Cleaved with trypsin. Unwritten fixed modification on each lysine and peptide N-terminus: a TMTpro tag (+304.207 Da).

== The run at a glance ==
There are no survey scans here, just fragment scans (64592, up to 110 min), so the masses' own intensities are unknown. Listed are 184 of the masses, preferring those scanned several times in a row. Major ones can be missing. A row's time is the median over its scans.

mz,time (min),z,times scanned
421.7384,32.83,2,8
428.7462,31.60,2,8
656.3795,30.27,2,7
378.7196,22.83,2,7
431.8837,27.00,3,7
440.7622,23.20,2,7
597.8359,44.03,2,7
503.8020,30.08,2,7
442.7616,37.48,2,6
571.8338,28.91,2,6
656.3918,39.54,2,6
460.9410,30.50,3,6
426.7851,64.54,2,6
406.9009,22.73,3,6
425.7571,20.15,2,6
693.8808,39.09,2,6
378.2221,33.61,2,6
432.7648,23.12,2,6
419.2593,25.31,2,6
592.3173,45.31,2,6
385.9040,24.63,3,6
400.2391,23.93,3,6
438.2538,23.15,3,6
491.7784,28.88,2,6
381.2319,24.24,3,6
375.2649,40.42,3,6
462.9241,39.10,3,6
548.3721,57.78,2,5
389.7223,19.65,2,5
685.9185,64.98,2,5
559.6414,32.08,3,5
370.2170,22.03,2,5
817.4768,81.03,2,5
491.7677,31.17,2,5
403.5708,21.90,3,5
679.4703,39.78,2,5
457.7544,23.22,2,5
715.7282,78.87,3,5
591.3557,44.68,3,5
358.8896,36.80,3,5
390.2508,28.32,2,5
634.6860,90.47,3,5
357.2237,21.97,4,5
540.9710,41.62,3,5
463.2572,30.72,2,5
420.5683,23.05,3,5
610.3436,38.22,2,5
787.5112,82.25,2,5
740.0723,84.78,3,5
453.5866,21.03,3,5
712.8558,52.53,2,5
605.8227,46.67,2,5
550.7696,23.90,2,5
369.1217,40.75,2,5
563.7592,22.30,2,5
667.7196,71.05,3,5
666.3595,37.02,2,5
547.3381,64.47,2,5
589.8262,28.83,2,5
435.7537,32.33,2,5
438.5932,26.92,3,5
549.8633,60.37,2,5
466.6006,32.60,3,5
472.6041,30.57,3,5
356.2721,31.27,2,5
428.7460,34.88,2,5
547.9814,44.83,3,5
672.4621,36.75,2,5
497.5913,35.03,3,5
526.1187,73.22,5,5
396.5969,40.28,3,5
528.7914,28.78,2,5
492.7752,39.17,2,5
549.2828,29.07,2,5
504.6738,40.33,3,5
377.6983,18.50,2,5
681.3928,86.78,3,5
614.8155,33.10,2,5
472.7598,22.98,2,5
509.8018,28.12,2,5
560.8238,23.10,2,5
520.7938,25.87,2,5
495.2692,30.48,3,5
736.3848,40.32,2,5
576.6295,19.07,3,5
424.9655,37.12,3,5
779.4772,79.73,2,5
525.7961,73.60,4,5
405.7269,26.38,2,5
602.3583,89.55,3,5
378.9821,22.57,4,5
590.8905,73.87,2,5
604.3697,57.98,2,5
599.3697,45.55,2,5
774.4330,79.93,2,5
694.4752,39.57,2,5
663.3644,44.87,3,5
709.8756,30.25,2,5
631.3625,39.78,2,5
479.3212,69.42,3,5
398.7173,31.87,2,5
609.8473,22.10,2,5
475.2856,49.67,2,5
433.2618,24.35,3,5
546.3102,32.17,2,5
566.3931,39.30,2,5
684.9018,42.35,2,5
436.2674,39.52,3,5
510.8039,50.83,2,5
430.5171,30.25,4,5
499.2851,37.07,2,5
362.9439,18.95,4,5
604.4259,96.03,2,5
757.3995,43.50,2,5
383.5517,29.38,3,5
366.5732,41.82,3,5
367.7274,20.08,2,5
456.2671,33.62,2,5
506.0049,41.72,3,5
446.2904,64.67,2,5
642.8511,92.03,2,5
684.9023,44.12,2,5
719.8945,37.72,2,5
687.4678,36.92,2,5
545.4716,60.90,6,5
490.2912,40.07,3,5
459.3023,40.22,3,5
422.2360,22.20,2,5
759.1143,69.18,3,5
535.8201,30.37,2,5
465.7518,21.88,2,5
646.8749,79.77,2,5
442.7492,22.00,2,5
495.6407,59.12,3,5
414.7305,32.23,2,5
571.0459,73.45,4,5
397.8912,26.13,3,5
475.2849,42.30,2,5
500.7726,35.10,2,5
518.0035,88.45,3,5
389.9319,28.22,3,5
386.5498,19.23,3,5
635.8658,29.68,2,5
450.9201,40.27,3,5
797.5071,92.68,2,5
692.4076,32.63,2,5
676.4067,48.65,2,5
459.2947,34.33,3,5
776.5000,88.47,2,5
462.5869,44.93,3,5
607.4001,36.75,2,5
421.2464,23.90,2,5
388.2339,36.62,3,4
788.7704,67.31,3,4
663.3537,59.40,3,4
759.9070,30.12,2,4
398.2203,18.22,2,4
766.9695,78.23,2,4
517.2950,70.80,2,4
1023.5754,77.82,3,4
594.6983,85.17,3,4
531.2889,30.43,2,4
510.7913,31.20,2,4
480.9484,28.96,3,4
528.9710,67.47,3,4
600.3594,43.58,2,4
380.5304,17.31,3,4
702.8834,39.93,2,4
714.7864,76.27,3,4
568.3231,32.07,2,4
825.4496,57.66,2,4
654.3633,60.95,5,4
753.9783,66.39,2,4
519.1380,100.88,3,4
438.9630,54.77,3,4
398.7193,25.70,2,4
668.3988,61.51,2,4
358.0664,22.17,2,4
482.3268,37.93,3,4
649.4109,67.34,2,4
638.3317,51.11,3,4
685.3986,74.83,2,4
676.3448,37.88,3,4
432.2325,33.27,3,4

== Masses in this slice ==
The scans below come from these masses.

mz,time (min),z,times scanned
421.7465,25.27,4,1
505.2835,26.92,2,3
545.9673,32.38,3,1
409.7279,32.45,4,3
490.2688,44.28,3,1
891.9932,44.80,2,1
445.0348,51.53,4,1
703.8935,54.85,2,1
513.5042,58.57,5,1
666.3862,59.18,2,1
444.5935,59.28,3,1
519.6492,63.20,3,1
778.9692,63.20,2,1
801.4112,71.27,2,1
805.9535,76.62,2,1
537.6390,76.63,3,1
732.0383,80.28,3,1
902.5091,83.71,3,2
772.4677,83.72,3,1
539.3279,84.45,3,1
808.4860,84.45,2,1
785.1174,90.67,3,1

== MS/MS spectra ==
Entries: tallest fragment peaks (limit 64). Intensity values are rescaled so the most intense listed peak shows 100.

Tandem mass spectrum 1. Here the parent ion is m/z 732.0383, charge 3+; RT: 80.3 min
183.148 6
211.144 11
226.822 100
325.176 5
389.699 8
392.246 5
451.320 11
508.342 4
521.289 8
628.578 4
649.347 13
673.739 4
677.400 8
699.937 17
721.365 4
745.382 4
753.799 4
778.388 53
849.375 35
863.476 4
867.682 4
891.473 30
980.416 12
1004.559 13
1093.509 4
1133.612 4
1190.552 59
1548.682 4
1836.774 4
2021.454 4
Identified fragments: 183.15: int(IP-CO), 211.14: int(IP), 392.25: b1, 521.29: b2, 649.35: b3, 778.39: b4, 849.38: y7, 863.48: a5, 891.47: b5, 980.42: y8, 1004.56: b6, 1093.51: y9, 1190.55: y10
Candidate: SEQEIIPLMPTEEMSR
Est. probability: 0.90
Runners-up: SEQELIPIMPTEEMSR, probability 0.05
Mass alone cannot separate the I and L versions.

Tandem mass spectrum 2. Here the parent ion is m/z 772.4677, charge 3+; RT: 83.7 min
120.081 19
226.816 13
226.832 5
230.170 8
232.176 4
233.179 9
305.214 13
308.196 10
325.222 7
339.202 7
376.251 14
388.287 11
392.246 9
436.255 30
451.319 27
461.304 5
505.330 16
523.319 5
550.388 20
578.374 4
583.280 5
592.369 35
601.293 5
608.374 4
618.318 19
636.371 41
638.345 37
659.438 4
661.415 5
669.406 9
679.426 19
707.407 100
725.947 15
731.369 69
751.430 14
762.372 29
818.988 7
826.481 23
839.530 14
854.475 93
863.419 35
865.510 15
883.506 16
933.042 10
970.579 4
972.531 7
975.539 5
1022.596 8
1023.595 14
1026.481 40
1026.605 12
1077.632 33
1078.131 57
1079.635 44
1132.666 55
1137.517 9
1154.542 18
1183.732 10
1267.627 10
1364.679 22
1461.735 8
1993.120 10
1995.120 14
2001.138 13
Identified fragments: 120.08: F immonium, 305.21: cleaved tag, 376.25: b1, 451.32: y1, 523.32: b2, 550.39: y2, 592.37: b5²⁺, 638.35: b3, 661.42: y3-H2O, 669.41: b7²⁺, 679.43: y3, 725.95: b8²⁺, 751.43: b4, 818.99: b9²⁺, 839.53: y9²⁺, 865.51: y4, 883.51: b10²⁺, 933.04: b11²⁺, 970.58: y11²⁺, 1132.67: y7, 1183.73: b5
Candidate: AFDIKPGLWEVK
Est. probability: 0.99
Runners-up: none close

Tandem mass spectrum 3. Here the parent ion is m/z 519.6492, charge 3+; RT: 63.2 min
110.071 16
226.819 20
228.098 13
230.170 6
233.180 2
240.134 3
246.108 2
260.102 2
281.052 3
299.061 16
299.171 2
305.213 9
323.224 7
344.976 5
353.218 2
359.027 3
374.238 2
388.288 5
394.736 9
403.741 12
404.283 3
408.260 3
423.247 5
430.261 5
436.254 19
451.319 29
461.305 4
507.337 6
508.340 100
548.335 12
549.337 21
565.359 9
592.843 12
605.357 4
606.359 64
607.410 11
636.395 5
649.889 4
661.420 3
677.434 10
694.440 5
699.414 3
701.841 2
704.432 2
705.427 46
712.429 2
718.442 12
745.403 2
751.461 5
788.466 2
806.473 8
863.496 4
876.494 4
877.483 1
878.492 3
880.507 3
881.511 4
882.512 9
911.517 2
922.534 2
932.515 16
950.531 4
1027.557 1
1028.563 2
Identified fragments: 228.10: int(TGS-H2O), 246.11: int(TGS), 305.21: cleaved tag, 408.26: a1, 436.25: b1, 451.32: y1, 508.34: y2, 549.34: b2, 606.36: b3, 607.41: y3, 677.43: a4, 694.44: y4, 705.43: b4, 751.46: y5, 788.47: b5-H2O, 806.47: b5, 863.50: b6, 922.53: a7, 932.52: b7-H2O, 950.53: b7
Candidate: MIGVTGSVGK
Est. probability: 0.99
Runners-up: none close

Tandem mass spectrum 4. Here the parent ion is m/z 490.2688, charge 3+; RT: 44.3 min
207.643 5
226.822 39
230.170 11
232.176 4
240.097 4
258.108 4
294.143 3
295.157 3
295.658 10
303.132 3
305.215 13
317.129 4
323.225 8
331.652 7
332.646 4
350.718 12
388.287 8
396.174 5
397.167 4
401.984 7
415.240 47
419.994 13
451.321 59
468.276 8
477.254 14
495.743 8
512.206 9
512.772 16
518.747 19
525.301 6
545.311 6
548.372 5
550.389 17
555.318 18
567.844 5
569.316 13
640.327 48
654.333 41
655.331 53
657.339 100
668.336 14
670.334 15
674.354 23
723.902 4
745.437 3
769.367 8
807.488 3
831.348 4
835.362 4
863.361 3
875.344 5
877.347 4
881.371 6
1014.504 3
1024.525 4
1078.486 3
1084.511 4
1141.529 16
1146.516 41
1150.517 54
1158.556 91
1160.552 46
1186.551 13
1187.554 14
Identified fragments: 305.22: cleaved tag, 415.24: y5²⁺, 451.32: y1, 468.28: b1, 525.30: b2, 640.33: b3
Candidate: YGDTGYGK
Est. probability: 0.80
Runners-up: none close

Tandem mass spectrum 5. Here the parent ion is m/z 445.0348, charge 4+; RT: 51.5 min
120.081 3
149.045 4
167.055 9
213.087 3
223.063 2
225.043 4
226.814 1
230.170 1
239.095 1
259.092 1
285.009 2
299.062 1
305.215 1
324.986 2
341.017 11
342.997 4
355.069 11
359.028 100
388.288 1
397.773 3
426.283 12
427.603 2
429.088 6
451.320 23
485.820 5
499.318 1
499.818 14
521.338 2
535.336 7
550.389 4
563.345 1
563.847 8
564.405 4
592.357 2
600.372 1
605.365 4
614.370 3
Identified fragments: 120.08: F immonium, 305.22: cleaved tag, 397.77: b2²⁺, 426.28: b3²⁺, 451.32: y1, 499.82: b4²⁺, 535.34: b5²⁺, 550.39: y2, 563.85: b6²⁺, 605.37: b7-H2O²⁺, 614.37: b7²⁺
Candidate: GKGFAGTVK
Est. probability: 0.99
Runners-up: none close

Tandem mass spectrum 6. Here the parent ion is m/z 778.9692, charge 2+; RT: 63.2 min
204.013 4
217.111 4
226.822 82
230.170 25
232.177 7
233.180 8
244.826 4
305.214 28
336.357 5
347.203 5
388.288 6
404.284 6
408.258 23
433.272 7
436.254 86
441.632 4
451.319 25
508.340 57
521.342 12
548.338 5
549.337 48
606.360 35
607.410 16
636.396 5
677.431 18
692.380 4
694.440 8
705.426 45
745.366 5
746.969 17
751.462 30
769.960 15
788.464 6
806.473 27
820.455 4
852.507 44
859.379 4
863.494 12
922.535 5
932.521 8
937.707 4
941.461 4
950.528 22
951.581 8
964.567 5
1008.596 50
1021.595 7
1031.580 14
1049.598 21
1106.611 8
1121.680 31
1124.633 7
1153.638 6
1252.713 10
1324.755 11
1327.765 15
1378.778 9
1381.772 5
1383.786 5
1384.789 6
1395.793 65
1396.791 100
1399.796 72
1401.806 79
The same neutral mass as scan 3, in a different charge state and at about the same time. Recurring here: scan 3's b5, b6, b7, y1, y2, y3, y4 and y5.
Identified fragments: 305.21: cleaved tag, 408.26: a1, 436.25: b1, 451.32: y1, 508.34: y2, 521.34: a2, 549.34: b2, 606.36: b3, 607.41: y3, 677.43: a4, 694.44: y4, 705.43: b4, 751.46: y5, 769.96: p-H2O²⁺, 788.46: b5-H2O, 806.47: b5, 852.51: y6, 863.49: b6, 922.54: a7, 932.52: b7-H2O, 950.53: b7, 951.58: y7, 1008.60: y8, 1021.60: a8, 1031.58: b8-H2O, 1049.60: b8, 1106.61: b9, 1121.68: y9
Candidate: MIGVTGSVGK
Est. probability: 0.99
Runners-up: none close

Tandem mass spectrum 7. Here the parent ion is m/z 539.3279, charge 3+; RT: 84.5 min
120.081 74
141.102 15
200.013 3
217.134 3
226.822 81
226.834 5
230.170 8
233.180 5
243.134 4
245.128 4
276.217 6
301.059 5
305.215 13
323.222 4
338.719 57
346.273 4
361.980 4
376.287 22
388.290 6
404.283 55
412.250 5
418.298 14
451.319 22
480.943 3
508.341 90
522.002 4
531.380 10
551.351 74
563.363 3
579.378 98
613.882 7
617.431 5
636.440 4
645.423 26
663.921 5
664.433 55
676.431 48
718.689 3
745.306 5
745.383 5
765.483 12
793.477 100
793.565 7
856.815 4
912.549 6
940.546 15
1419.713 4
Identified fragments: 120.08: F immonium, 217.13: int(FP-CO), 243.13: int(LE), 245.13: int(FP), 305.22: cleaved tag, 338.72: y4²⁺, 376.29: a1, 404.28: b1, 412.25: y5²⁺, 451.32: y1, 508.34: y2, 551.35: b2, 579.38: y3, 636.44: a3, 664.43: b3, 676.43: y4, 765.48: a4, 793.48: b4, 912.55: a5, 940.55: b5
Candidate: VFLEFPAGK
Est. probability: 0.99
Runners-up: none close

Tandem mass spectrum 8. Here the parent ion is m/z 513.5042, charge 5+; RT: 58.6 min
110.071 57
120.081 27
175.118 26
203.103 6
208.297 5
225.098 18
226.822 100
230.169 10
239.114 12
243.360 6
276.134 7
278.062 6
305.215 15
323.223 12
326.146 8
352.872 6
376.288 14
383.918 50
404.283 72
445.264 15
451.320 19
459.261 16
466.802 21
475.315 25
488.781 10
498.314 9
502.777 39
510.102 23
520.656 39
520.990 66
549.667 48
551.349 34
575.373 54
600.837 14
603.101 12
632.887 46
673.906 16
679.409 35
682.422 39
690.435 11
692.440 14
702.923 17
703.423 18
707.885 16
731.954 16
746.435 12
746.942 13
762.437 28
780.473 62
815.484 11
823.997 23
Identified fragments: 110.07: H immonium, 120.08: F immonium, 175.12: y1, 225.10: int(HS), 239.11: int(TH), 276.13: int(FQ), 305.22: cleaved tag, 326.15: int(THS), 376.29: a1, 383.92: y7³⁺, 404.28: b1, 459.26: b5²⁺, 466.80: y5-NH3²⁺, 475.32: y5²⁺, 502.78: b6²⁺, 510.10: p-NH3⁵⁺, 520.66: y11³⁺, 520.99: y11³⁺ M+1, 549.67: y12³⁺, 551.35: b2, 575.37: y7²⁺, 600.84: b8²⁺, 632.89: y8²⁺, 673.91: y9-NH3²⁺, 679.41: b3, 682.42: y9²⁺, 707.89: b10²⁺, 731.95: y10²⁺, 815.48: y12-NH3²⁺, 824.00: y12²⁺
Candidate: VFQTHSPVVDSISVKRR
Est. probability: 0.99
Runners-up: none close

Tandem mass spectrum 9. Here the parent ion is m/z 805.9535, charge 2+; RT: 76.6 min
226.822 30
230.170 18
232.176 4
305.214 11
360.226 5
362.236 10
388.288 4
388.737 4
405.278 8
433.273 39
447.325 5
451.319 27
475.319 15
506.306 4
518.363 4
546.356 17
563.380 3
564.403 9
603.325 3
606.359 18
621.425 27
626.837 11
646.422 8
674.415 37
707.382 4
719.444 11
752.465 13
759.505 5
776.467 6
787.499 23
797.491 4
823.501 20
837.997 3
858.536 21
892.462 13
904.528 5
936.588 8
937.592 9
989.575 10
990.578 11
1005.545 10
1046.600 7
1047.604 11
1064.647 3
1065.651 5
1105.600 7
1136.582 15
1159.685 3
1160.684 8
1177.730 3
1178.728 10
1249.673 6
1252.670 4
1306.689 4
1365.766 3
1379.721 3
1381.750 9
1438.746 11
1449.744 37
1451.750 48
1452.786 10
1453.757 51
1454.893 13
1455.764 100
Identified fragments: 305.21: cleaved tag, 362.24: b1, 447.33: a2, 475.32: b2, 506.31: y4, 603.33: y5-NH3, 606.36: b3, 707.38: y6, 719.44: b4, 776.47: b5, 892.46: y8, 904.53: b6, 1005.55: y9, 1105.60: b8, 1136.58: y10, 1249.67: y11, 1252.67: b9, 1365.77: b10
Candidate: GIMLGQSNFLAR
Est. probability: 0.99
Runners-up: none close
Likely co-fragmented peptide: QLQIAMGLK (2+), giving 451.32: y1, 546.36: b2, 564.40: y2, 621.43: y3, 674.42: b3, 752.47: y4, 787.50: b4, 823.50: y5, 858.54: b5, 936.59: y6, 989.58: b6, 1046.60: b7, 1064.65: y7, 1159.69: b8, 1177.73: y8

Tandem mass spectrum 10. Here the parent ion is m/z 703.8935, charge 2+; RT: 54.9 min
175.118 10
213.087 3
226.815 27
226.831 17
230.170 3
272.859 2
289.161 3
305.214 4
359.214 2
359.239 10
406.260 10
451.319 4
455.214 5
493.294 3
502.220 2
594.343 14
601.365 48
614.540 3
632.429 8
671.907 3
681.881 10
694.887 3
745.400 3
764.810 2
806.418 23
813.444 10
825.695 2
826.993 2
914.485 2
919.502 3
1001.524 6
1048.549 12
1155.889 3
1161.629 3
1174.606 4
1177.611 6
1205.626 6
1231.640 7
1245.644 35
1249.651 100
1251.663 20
Identified fragments: 175.12: y1, 305.21: cleaved tag, 359.24: y3, 406.26: b1, 455.21: int(PDLE), 493.29: b2, 594.34: b3, 601.37: y5, 694.89: p-H2O²⁺, 806.42: b5, 813.44: y7, 914.49: y8, 919.50: b6, 1001.52: y9, 1048.55: b7, 1161.63: b8
Candidate: TSTPDLELAR
Est. probability: 0.99
Runners-up: none close

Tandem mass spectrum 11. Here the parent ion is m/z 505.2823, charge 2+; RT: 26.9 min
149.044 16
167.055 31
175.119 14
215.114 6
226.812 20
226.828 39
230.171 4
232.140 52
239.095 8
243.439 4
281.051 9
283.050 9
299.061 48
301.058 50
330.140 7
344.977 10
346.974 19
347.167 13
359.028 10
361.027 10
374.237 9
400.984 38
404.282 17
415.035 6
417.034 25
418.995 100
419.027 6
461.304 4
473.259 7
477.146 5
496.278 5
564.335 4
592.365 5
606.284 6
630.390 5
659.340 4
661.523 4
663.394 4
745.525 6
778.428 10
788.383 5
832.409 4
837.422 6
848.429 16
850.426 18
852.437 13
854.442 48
Identified fragments: 175.12: y1, 215.11: y2-NH3, 232.14: y2, 330.14: y3-NH3, 347.17: y3, 404.28: b1, 496.28: p-H2O²⁺, 592.37: b3, 606.28: y6, 663.39: b4, 778.43: b5
Candidate: VSTAN(+0.98)GR
Est. probability: 0.99
Runners-up: none close

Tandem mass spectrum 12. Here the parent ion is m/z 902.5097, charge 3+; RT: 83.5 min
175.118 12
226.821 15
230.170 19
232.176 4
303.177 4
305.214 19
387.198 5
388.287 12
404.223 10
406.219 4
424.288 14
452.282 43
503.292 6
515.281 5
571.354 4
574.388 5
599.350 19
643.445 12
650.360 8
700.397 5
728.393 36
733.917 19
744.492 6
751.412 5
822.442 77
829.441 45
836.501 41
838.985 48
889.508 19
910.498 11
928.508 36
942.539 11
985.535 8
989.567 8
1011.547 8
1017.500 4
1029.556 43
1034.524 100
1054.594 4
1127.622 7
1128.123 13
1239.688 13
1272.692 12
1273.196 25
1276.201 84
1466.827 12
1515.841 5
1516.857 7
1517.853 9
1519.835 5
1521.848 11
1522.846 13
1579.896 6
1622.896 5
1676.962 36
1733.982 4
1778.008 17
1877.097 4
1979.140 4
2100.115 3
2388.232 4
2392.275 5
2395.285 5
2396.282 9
Identified fragments: 175.12: y1, 303.18: y2, 305.21: cleaved tag, 387.20: y3-NH3, 404.22: y3, 424.29: a1, 452.28: b1, 503.29: y4, 571.35: a2, 599.35: b2, 643.45: int(PIK), 650.36: y5, 700.40: a3, 728.39: b3, 733.92: y10²⁺, 744.49: int(TPIK), 751.41: y6, 822.44: y7, 829.44: b4, 836.50: b9²⁺, 838.99: y12²⁺, 889.51: y13²⁺, 910.50: b5-H2O, 928.51: b5, 942.54: b11²⁺, 989.57: y15²⁺, 1011.55: b6-H2O, 1017.50: y9-NH3, 1029.56: b6, 1034.52: y9, 1127.62: y17²⁺, 1128.12: y17²⁺ M+1, 1239.69: b8, 1466.83: y10, 1579.90: y11, 1676.96: y12, 1778.01: y13
Candidate: FFETVTPIKPDATFVTQR
Est. probability: 0.99
Runners-up: none close

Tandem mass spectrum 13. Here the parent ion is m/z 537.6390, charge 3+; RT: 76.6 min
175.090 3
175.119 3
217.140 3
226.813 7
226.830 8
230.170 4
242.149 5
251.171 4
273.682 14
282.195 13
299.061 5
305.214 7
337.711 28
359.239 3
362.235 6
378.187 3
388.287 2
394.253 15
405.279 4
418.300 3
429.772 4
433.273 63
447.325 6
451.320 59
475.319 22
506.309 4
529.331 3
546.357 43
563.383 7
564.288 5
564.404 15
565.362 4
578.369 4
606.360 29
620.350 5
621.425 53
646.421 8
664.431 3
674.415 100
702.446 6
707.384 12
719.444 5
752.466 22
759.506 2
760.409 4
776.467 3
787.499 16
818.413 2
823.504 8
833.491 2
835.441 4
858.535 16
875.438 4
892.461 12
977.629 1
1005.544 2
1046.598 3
The same neutral mass as scan 9, in a different charge state and at about the same time. Shared peaks include that scan's b2, b3, b4, b5, y4, y6, y8 and y9.
Identified fragments: 175.12: y1, 305.21: cleaved tag, 359.24: y3, 362.24: b1, 447.33: a2, 475.32: b2, 506.31: y4, 578.37: a3, 606.36: b3, 620.35: y5, 707.38: y6, 719.44: b4, 776.47: b5, 818.41: y7-NH3, 835.44: y7, 875.44: y8-NH3, 892.46: y8, 1005.54: y9
Candidate: GIMLGQSNFLAR
Est. probability: 0.99
Runners-up: none close
Likely co-fragmented peptide: QLQIAMGLK (3+), giving 451.32: y1, 546.36: b2, 564.40: y2, 621.43: y3, 674.42: b3, 752.47: y4, 787.50: b4, 823.50: y5, 858.54: b5, 1046.60: b7

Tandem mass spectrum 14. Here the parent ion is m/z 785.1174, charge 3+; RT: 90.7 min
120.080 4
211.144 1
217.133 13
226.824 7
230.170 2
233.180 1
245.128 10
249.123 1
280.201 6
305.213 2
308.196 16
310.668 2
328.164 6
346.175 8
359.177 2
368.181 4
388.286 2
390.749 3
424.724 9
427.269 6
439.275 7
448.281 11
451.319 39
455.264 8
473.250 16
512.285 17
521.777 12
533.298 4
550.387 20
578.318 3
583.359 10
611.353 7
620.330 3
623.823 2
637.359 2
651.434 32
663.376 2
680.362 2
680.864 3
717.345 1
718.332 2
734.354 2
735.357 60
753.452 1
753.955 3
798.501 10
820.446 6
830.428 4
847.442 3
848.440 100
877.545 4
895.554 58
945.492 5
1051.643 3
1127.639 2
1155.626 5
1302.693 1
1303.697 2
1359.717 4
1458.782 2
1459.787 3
Identified fragments: 120.08: F immonium, 211.14: int(LP), 217.13: int(PF-CO), 245.13: int(PF), 249.12: int(FT), 305.21: cleaved tag, 308.20: int(LPP), 328.16: int(PFT-H2O), 346.18: int(PFT), 390.75: y4-H2O²⁺, 439.28: y5-H2O²⁺, 448.28: y5²⁺, 451.32: y1, 455.26: int(PPLF), 512.29: int(PPLFG), 533.30: b2, 550.39: y2, 611.35: int(PPLFGV), 620.33: b3, 651.43: y3, 717.35: b4-H2O, 718.33: b4-NH3, 735.36: b4, 753.45: y11²⁺, 798.50: y4, 820.45: a5, 830.43: b5-H2O, 848.44: b5, 877.55: y5-H2O, 895.55: y5, 945.49: b6, 1051.64: y7, 1127.64: a8, 1155.63: b8, 1302.69: b9, 1303.70: b9 M+1, 1359.72: b10, 1458.78: b11, 1459.79: b11 M+1
Candidate: NNSDLPPLFGVPFTVK
Est. probability: 0.99
Runners-up: none close

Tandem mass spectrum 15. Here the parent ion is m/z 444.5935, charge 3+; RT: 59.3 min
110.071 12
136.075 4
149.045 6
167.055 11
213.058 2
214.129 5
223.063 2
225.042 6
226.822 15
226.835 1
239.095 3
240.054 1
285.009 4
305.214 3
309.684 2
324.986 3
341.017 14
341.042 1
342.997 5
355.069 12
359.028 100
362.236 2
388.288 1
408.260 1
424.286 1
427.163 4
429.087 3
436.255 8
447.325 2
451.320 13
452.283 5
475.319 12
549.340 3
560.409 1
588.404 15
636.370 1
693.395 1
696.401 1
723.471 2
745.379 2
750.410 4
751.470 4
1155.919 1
Identified fragments: 305.21: cleaved tag, 408.26: a1, 436.26: b1, 451.32: y1, 549.34: b2, 636.37: b3, 693.40: b4, 696.40: y4, 750.41: b5
Candidate: MLSGGMK
Est. probability: 0.90
Runners-up: none close

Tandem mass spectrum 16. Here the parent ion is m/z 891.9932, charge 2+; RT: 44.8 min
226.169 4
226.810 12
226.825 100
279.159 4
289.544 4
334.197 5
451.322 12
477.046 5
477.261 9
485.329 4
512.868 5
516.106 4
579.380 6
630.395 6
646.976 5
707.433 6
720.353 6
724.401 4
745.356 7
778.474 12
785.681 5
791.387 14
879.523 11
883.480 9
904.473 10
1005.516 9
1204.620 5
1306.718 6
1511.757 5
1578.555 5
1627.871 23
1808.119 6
Identified fragments: 451.32: y1, 477.26: b2, 579.38: y2, 707.43: y3, 720.35: b4, 778.47: y4, 791.39: b5, 879.52: y5, 883.48: p-NH3²⁺, 904.47: b6, 1005.52: b7, 1204.62: b9, 1306.72: y9
Candidate: GDENALTAQQK
Est. probability: 0.99
Runners-up: none close

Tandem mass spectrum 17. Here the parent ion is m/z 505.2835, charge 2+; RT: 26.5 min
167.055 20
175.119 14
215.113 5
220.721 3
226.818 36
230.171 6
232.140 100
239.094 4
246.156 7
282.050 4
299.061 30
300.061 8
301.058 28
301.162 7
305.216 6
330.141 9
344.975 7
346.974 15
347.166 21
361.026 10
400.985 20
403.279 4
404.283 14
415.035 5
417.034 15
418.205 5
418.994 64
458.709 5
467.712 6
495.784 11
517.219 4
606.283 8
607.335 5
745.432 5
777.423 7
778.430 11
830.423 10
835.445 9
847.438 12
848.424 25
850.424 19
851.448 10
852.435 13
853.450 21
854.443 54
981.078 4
The same precursor as scan 11 and at about the same time. The peaks in common include scan 11's b1, b5, y1, y2, y3 and y6.
Identified fragments: 175.12: y1, 215.11: y2-NH3, 232.14: y2, 305.22: cleaved tag, 330.14: y3-NH3, 347.17: y3, 404.28: b1, 418.21: y4, 606.28: y6, 778.43: b5, 835.45: b6
Candidate: VSTAN(+0.98)GR
Est. probability: 0.99
Runners-up: none close

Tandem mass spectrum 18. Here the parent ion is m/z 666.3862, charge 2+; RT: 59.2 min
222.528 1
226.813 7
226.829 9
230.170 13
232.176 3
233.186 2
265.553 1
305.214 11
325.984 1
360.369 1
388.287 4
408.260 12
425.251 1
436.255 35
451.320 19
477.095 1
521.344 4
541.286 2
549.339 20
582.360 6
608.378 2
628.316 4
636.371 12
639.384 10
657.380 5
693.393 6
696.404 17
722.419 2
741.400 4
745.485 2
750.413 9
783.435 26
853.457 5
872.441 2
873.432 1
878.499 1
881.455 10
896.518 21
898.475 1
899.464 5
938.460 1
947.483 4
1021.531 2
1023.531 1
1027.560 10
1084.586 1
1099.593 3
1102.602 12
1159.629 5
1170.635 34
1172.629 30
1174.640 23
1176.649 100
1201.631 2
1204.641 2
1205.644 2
Same neutral mass as scan 15, in a different charge state and at about the same time. Shared peaks include that scan's b1, b2, b3, b4, b5, y1 and y4.
Identified fragments: 305.21: cleaved tag, 408.26: a1, 436.26: b1, 451.32: y1, 521.34: a2, 549.34: b2, 582.36: y2, 608.38: a3, 636.37: b3, 639.38: y3, 657.38: p-H2O²⁺, 693.39: b4, 696.40: y4, 722.42: a5, 750.41: b5, 783.44: y5, 853.46: a6, 881.46: b6, 896.52: y6
Candidate: MLSGGMK
Est. probability: 0.99
Runners-up: none close

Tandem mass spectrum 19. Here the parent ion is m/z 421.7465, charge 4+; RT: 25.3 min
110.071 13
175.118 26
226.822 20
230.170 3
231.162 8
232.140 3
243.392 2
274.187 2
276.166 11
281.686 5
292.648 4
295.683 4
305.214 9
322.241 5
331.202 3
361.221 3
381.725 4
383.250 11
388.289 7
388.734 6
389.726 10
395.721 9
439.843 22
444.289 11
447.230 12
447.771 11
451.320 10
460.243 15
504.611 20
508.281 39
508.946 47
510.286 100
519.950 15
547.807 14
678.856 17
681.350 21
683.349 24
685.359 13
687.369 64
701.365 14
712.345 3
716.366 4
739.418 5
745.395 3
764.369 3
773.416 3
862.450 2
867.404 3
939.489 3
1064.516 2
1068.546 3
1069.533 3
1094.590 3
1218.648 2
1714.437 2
Identified fragments: 175.12: y1, 226.82: y3³⁺, 231.16: b1²⁺, 295.68: b2²⁺, 305.21: cleaved tag, 331.20: b3²⁺, 383.25: y4²⁺, 395.72: b4²⁺, 447.77: y5²⁺, 460.24: b5²⁺, 547.81: y7²⁺, 773.42: b4-NH3
Candidate: REAEESAKR
Est. probability: 0.99
Runners-up: none close

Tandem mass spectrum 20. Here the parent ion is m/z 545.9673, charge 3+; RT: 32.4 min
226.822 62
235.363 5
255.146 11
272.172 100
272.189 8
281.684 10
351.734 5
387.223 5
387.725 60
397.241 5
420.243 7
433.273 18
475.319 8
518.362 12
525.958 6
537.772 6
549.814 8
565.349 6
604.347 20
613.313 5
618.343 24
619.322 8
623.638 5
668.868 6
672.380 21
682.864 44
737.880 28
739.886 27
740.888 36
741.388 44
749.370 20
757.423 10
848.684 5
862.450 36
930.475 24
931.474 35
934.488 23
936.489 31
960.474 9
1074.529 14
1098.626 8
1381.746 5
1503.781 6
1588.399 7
Identified fragments: 255.15: y2-NH3, 272.17: y2, 281.68: b2²⁺, 387.73: b4²⁺, 537.77: y9²⁺, 549.81: b7²⁺, 618.34: b8²⁺, 682.86: b9²⁺, 749.37: y6, 757.42: b4-NH3, 862.45: y7, 1074.53: y9, 1098.63: b7
Candidate: TRPDLPNHEPR
Est. probability: 0.99
Runners-up: none close

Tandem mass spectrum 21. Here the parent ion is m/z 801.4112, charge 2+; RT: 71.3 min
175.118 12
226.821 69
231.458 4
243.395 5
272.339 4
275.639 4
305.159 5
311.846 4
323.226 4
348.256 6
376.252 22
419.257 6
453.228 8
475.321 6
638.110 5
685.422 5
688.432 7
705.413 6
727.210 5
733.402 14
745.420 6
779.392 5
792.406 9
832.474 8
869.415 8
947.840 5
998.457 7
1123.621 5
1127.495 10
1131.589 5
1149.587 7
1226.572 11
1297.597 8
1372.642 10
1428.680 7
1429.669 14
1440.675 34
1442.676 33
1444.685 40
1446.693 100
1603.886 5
Identified fragments: 175.12: y1, 305.16: y2-NH3, 348.26: a1, 376.25: b1, 453.23: y3, 475.32: b2, 733.40: b4, 792.41: p-H2O²⁺, 832.47: b5, 869.42: y7, 998.46: y8, 1127.50: y9, 1131.59: b8-H2O, 1149.59: b8, 1226.57: y10
Candidate: AVEQ(+0.98)VSTEMFR
Est. probability: 0.99
Runners-up: none close

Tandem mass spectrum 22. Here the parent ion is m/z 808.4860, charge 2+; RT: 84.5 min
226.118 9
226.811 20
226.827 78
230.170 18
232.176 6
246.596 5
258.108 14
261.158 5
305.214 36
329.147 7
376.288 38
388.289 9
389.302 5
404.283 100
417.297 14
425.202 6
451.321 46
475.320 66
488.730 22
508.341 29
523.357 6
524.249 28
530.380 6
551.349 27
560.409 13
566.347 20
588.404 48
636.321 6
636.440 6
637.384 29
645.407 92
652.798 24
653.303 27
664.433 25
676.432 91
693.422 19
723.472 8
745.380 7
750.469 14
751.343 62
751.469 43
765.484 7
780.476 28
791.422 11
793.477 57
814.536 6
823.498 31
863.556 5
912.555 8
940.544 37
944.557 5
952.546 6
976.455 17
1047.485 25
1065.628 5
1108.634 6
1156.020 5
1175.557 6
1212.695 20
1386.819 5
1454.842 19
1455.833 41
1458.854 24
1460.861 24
The same neutral mass as scan 7, at another charge and at about the same time. The peaks in common include scan 7's b1, b2, b3, b4, b5, y1, y2 and y4.
Identified fragments: 226.12: int(PAG), 305.21: cleaved tag, 376.29: a1, 404.28: b1, 451.32: y1, 508.34: y2, 523.36: a2, 551.35: b2, 636.44: a3, 664.43: b3, 676.43: y4, 765.48: a4, 793.48: b4, 823.50: y5, 912.56: a5, 940.54: b5, 952.55: y6, 1065.63: y7, 1108.63: b7, 1212.70: y8
Candidate: VFLEFPAGK
Est. probability: 0.99
Runners-up: none close

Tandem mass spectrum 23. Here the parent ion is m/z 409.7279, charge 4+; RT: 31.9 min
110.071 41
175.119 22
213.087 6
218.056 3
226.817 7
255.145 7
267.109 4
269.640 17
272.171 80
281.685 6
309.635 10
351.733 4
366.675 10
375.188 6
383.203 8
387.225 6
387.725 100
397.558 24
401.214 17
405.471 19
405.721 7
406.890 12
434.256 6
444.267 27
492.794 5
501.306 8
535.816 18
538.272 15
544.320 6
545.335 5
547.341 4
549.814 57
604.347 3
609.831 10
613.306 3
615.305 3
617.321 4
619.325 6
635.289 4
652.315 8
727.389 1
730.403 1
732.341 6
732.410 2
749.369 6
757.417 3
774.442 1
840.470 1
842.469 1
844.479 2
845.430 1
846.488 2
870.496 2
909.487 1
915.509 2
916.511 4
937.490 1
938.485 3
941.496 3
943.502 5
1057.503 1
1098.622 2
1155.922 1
The same neutral mass as scan 20, in a different charge state and at about the same time. Shared peaks include that scan's b2²⁺, b4²⁺, b7, b7²⁺, y2 and y6.
Identified fragments: 110.07: H immonium, 175.12: y1, 213.09: int(PD), 255.15: y2-NH3, 267.11: int(HE), 269.64: y4²⁺, 272.17: y2, 281.69: b2²⁺, 366.68: y6-NH3²⁺, 375.19: y6²⁺, 383.20: y3-H2O, 387.73: b4²⁺, 401.21: y3, 405.47: p-NH3⁴⁺, 405.72: p-NH3⁴⁺ M+1, 444.27: b5²⁺, 492.79: b6²⁺, 538.27: y4, 545.34: b2-NH3, 549.81: b7²⁺, 609.83: b8-NH3²⁺, 635.29: y5-NH3, 652.32: y5, 732.34: y6-NH3, 749.37: y6, 757.42: b4-NH3, 774.44: b4, 845.43: y7-NH3, 870.50: b5-NH3, 1057.50: y9-NH3, 1098.62: b7
Candidate: TRPDLPNHEPR
Est. probability: 0.99
Runners-up: none close

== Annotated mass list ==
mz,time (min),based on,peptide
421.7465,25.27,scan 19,REAEESAKR
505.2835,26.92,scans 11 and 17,VSTAN(+0.98)GR
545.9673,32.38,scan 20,TRPDLPNHEPR
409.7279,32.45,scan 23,TRPDLPNHEPR
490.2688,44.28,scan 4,YGDTGYGK (uncertain)
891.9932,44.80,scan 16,GDENALTAQQK
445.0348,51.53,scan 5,GKGFAGTVK
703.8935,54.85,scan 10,TSTPDLELAR
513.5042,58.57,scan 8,VFQTHSPVVDSISVKRR
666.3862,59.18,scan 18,MLSGGMK
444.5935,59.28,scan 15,MLSGGMK
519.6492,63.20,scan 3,MIGVTGSVGK
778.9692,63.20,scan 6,MIGVTGSVGK
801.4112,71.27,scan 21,AVEQ(+0.98)VSTEMFR
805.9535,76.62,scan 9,GIMLGQSNFLAR
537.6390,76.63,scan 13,GIMLGQSNFLAR
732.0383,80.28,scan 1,SEQEIIPLMPTEEMSR
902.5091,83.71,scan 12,FFETVTPIKPDATFVTQR
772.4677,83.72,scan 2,AFDIKPGLWEVK
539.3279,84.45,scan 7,VFLEFPAGK
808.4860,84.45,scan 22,VFLEFPAGK
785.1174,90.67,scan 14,NNSDLPPLFGVPFTVK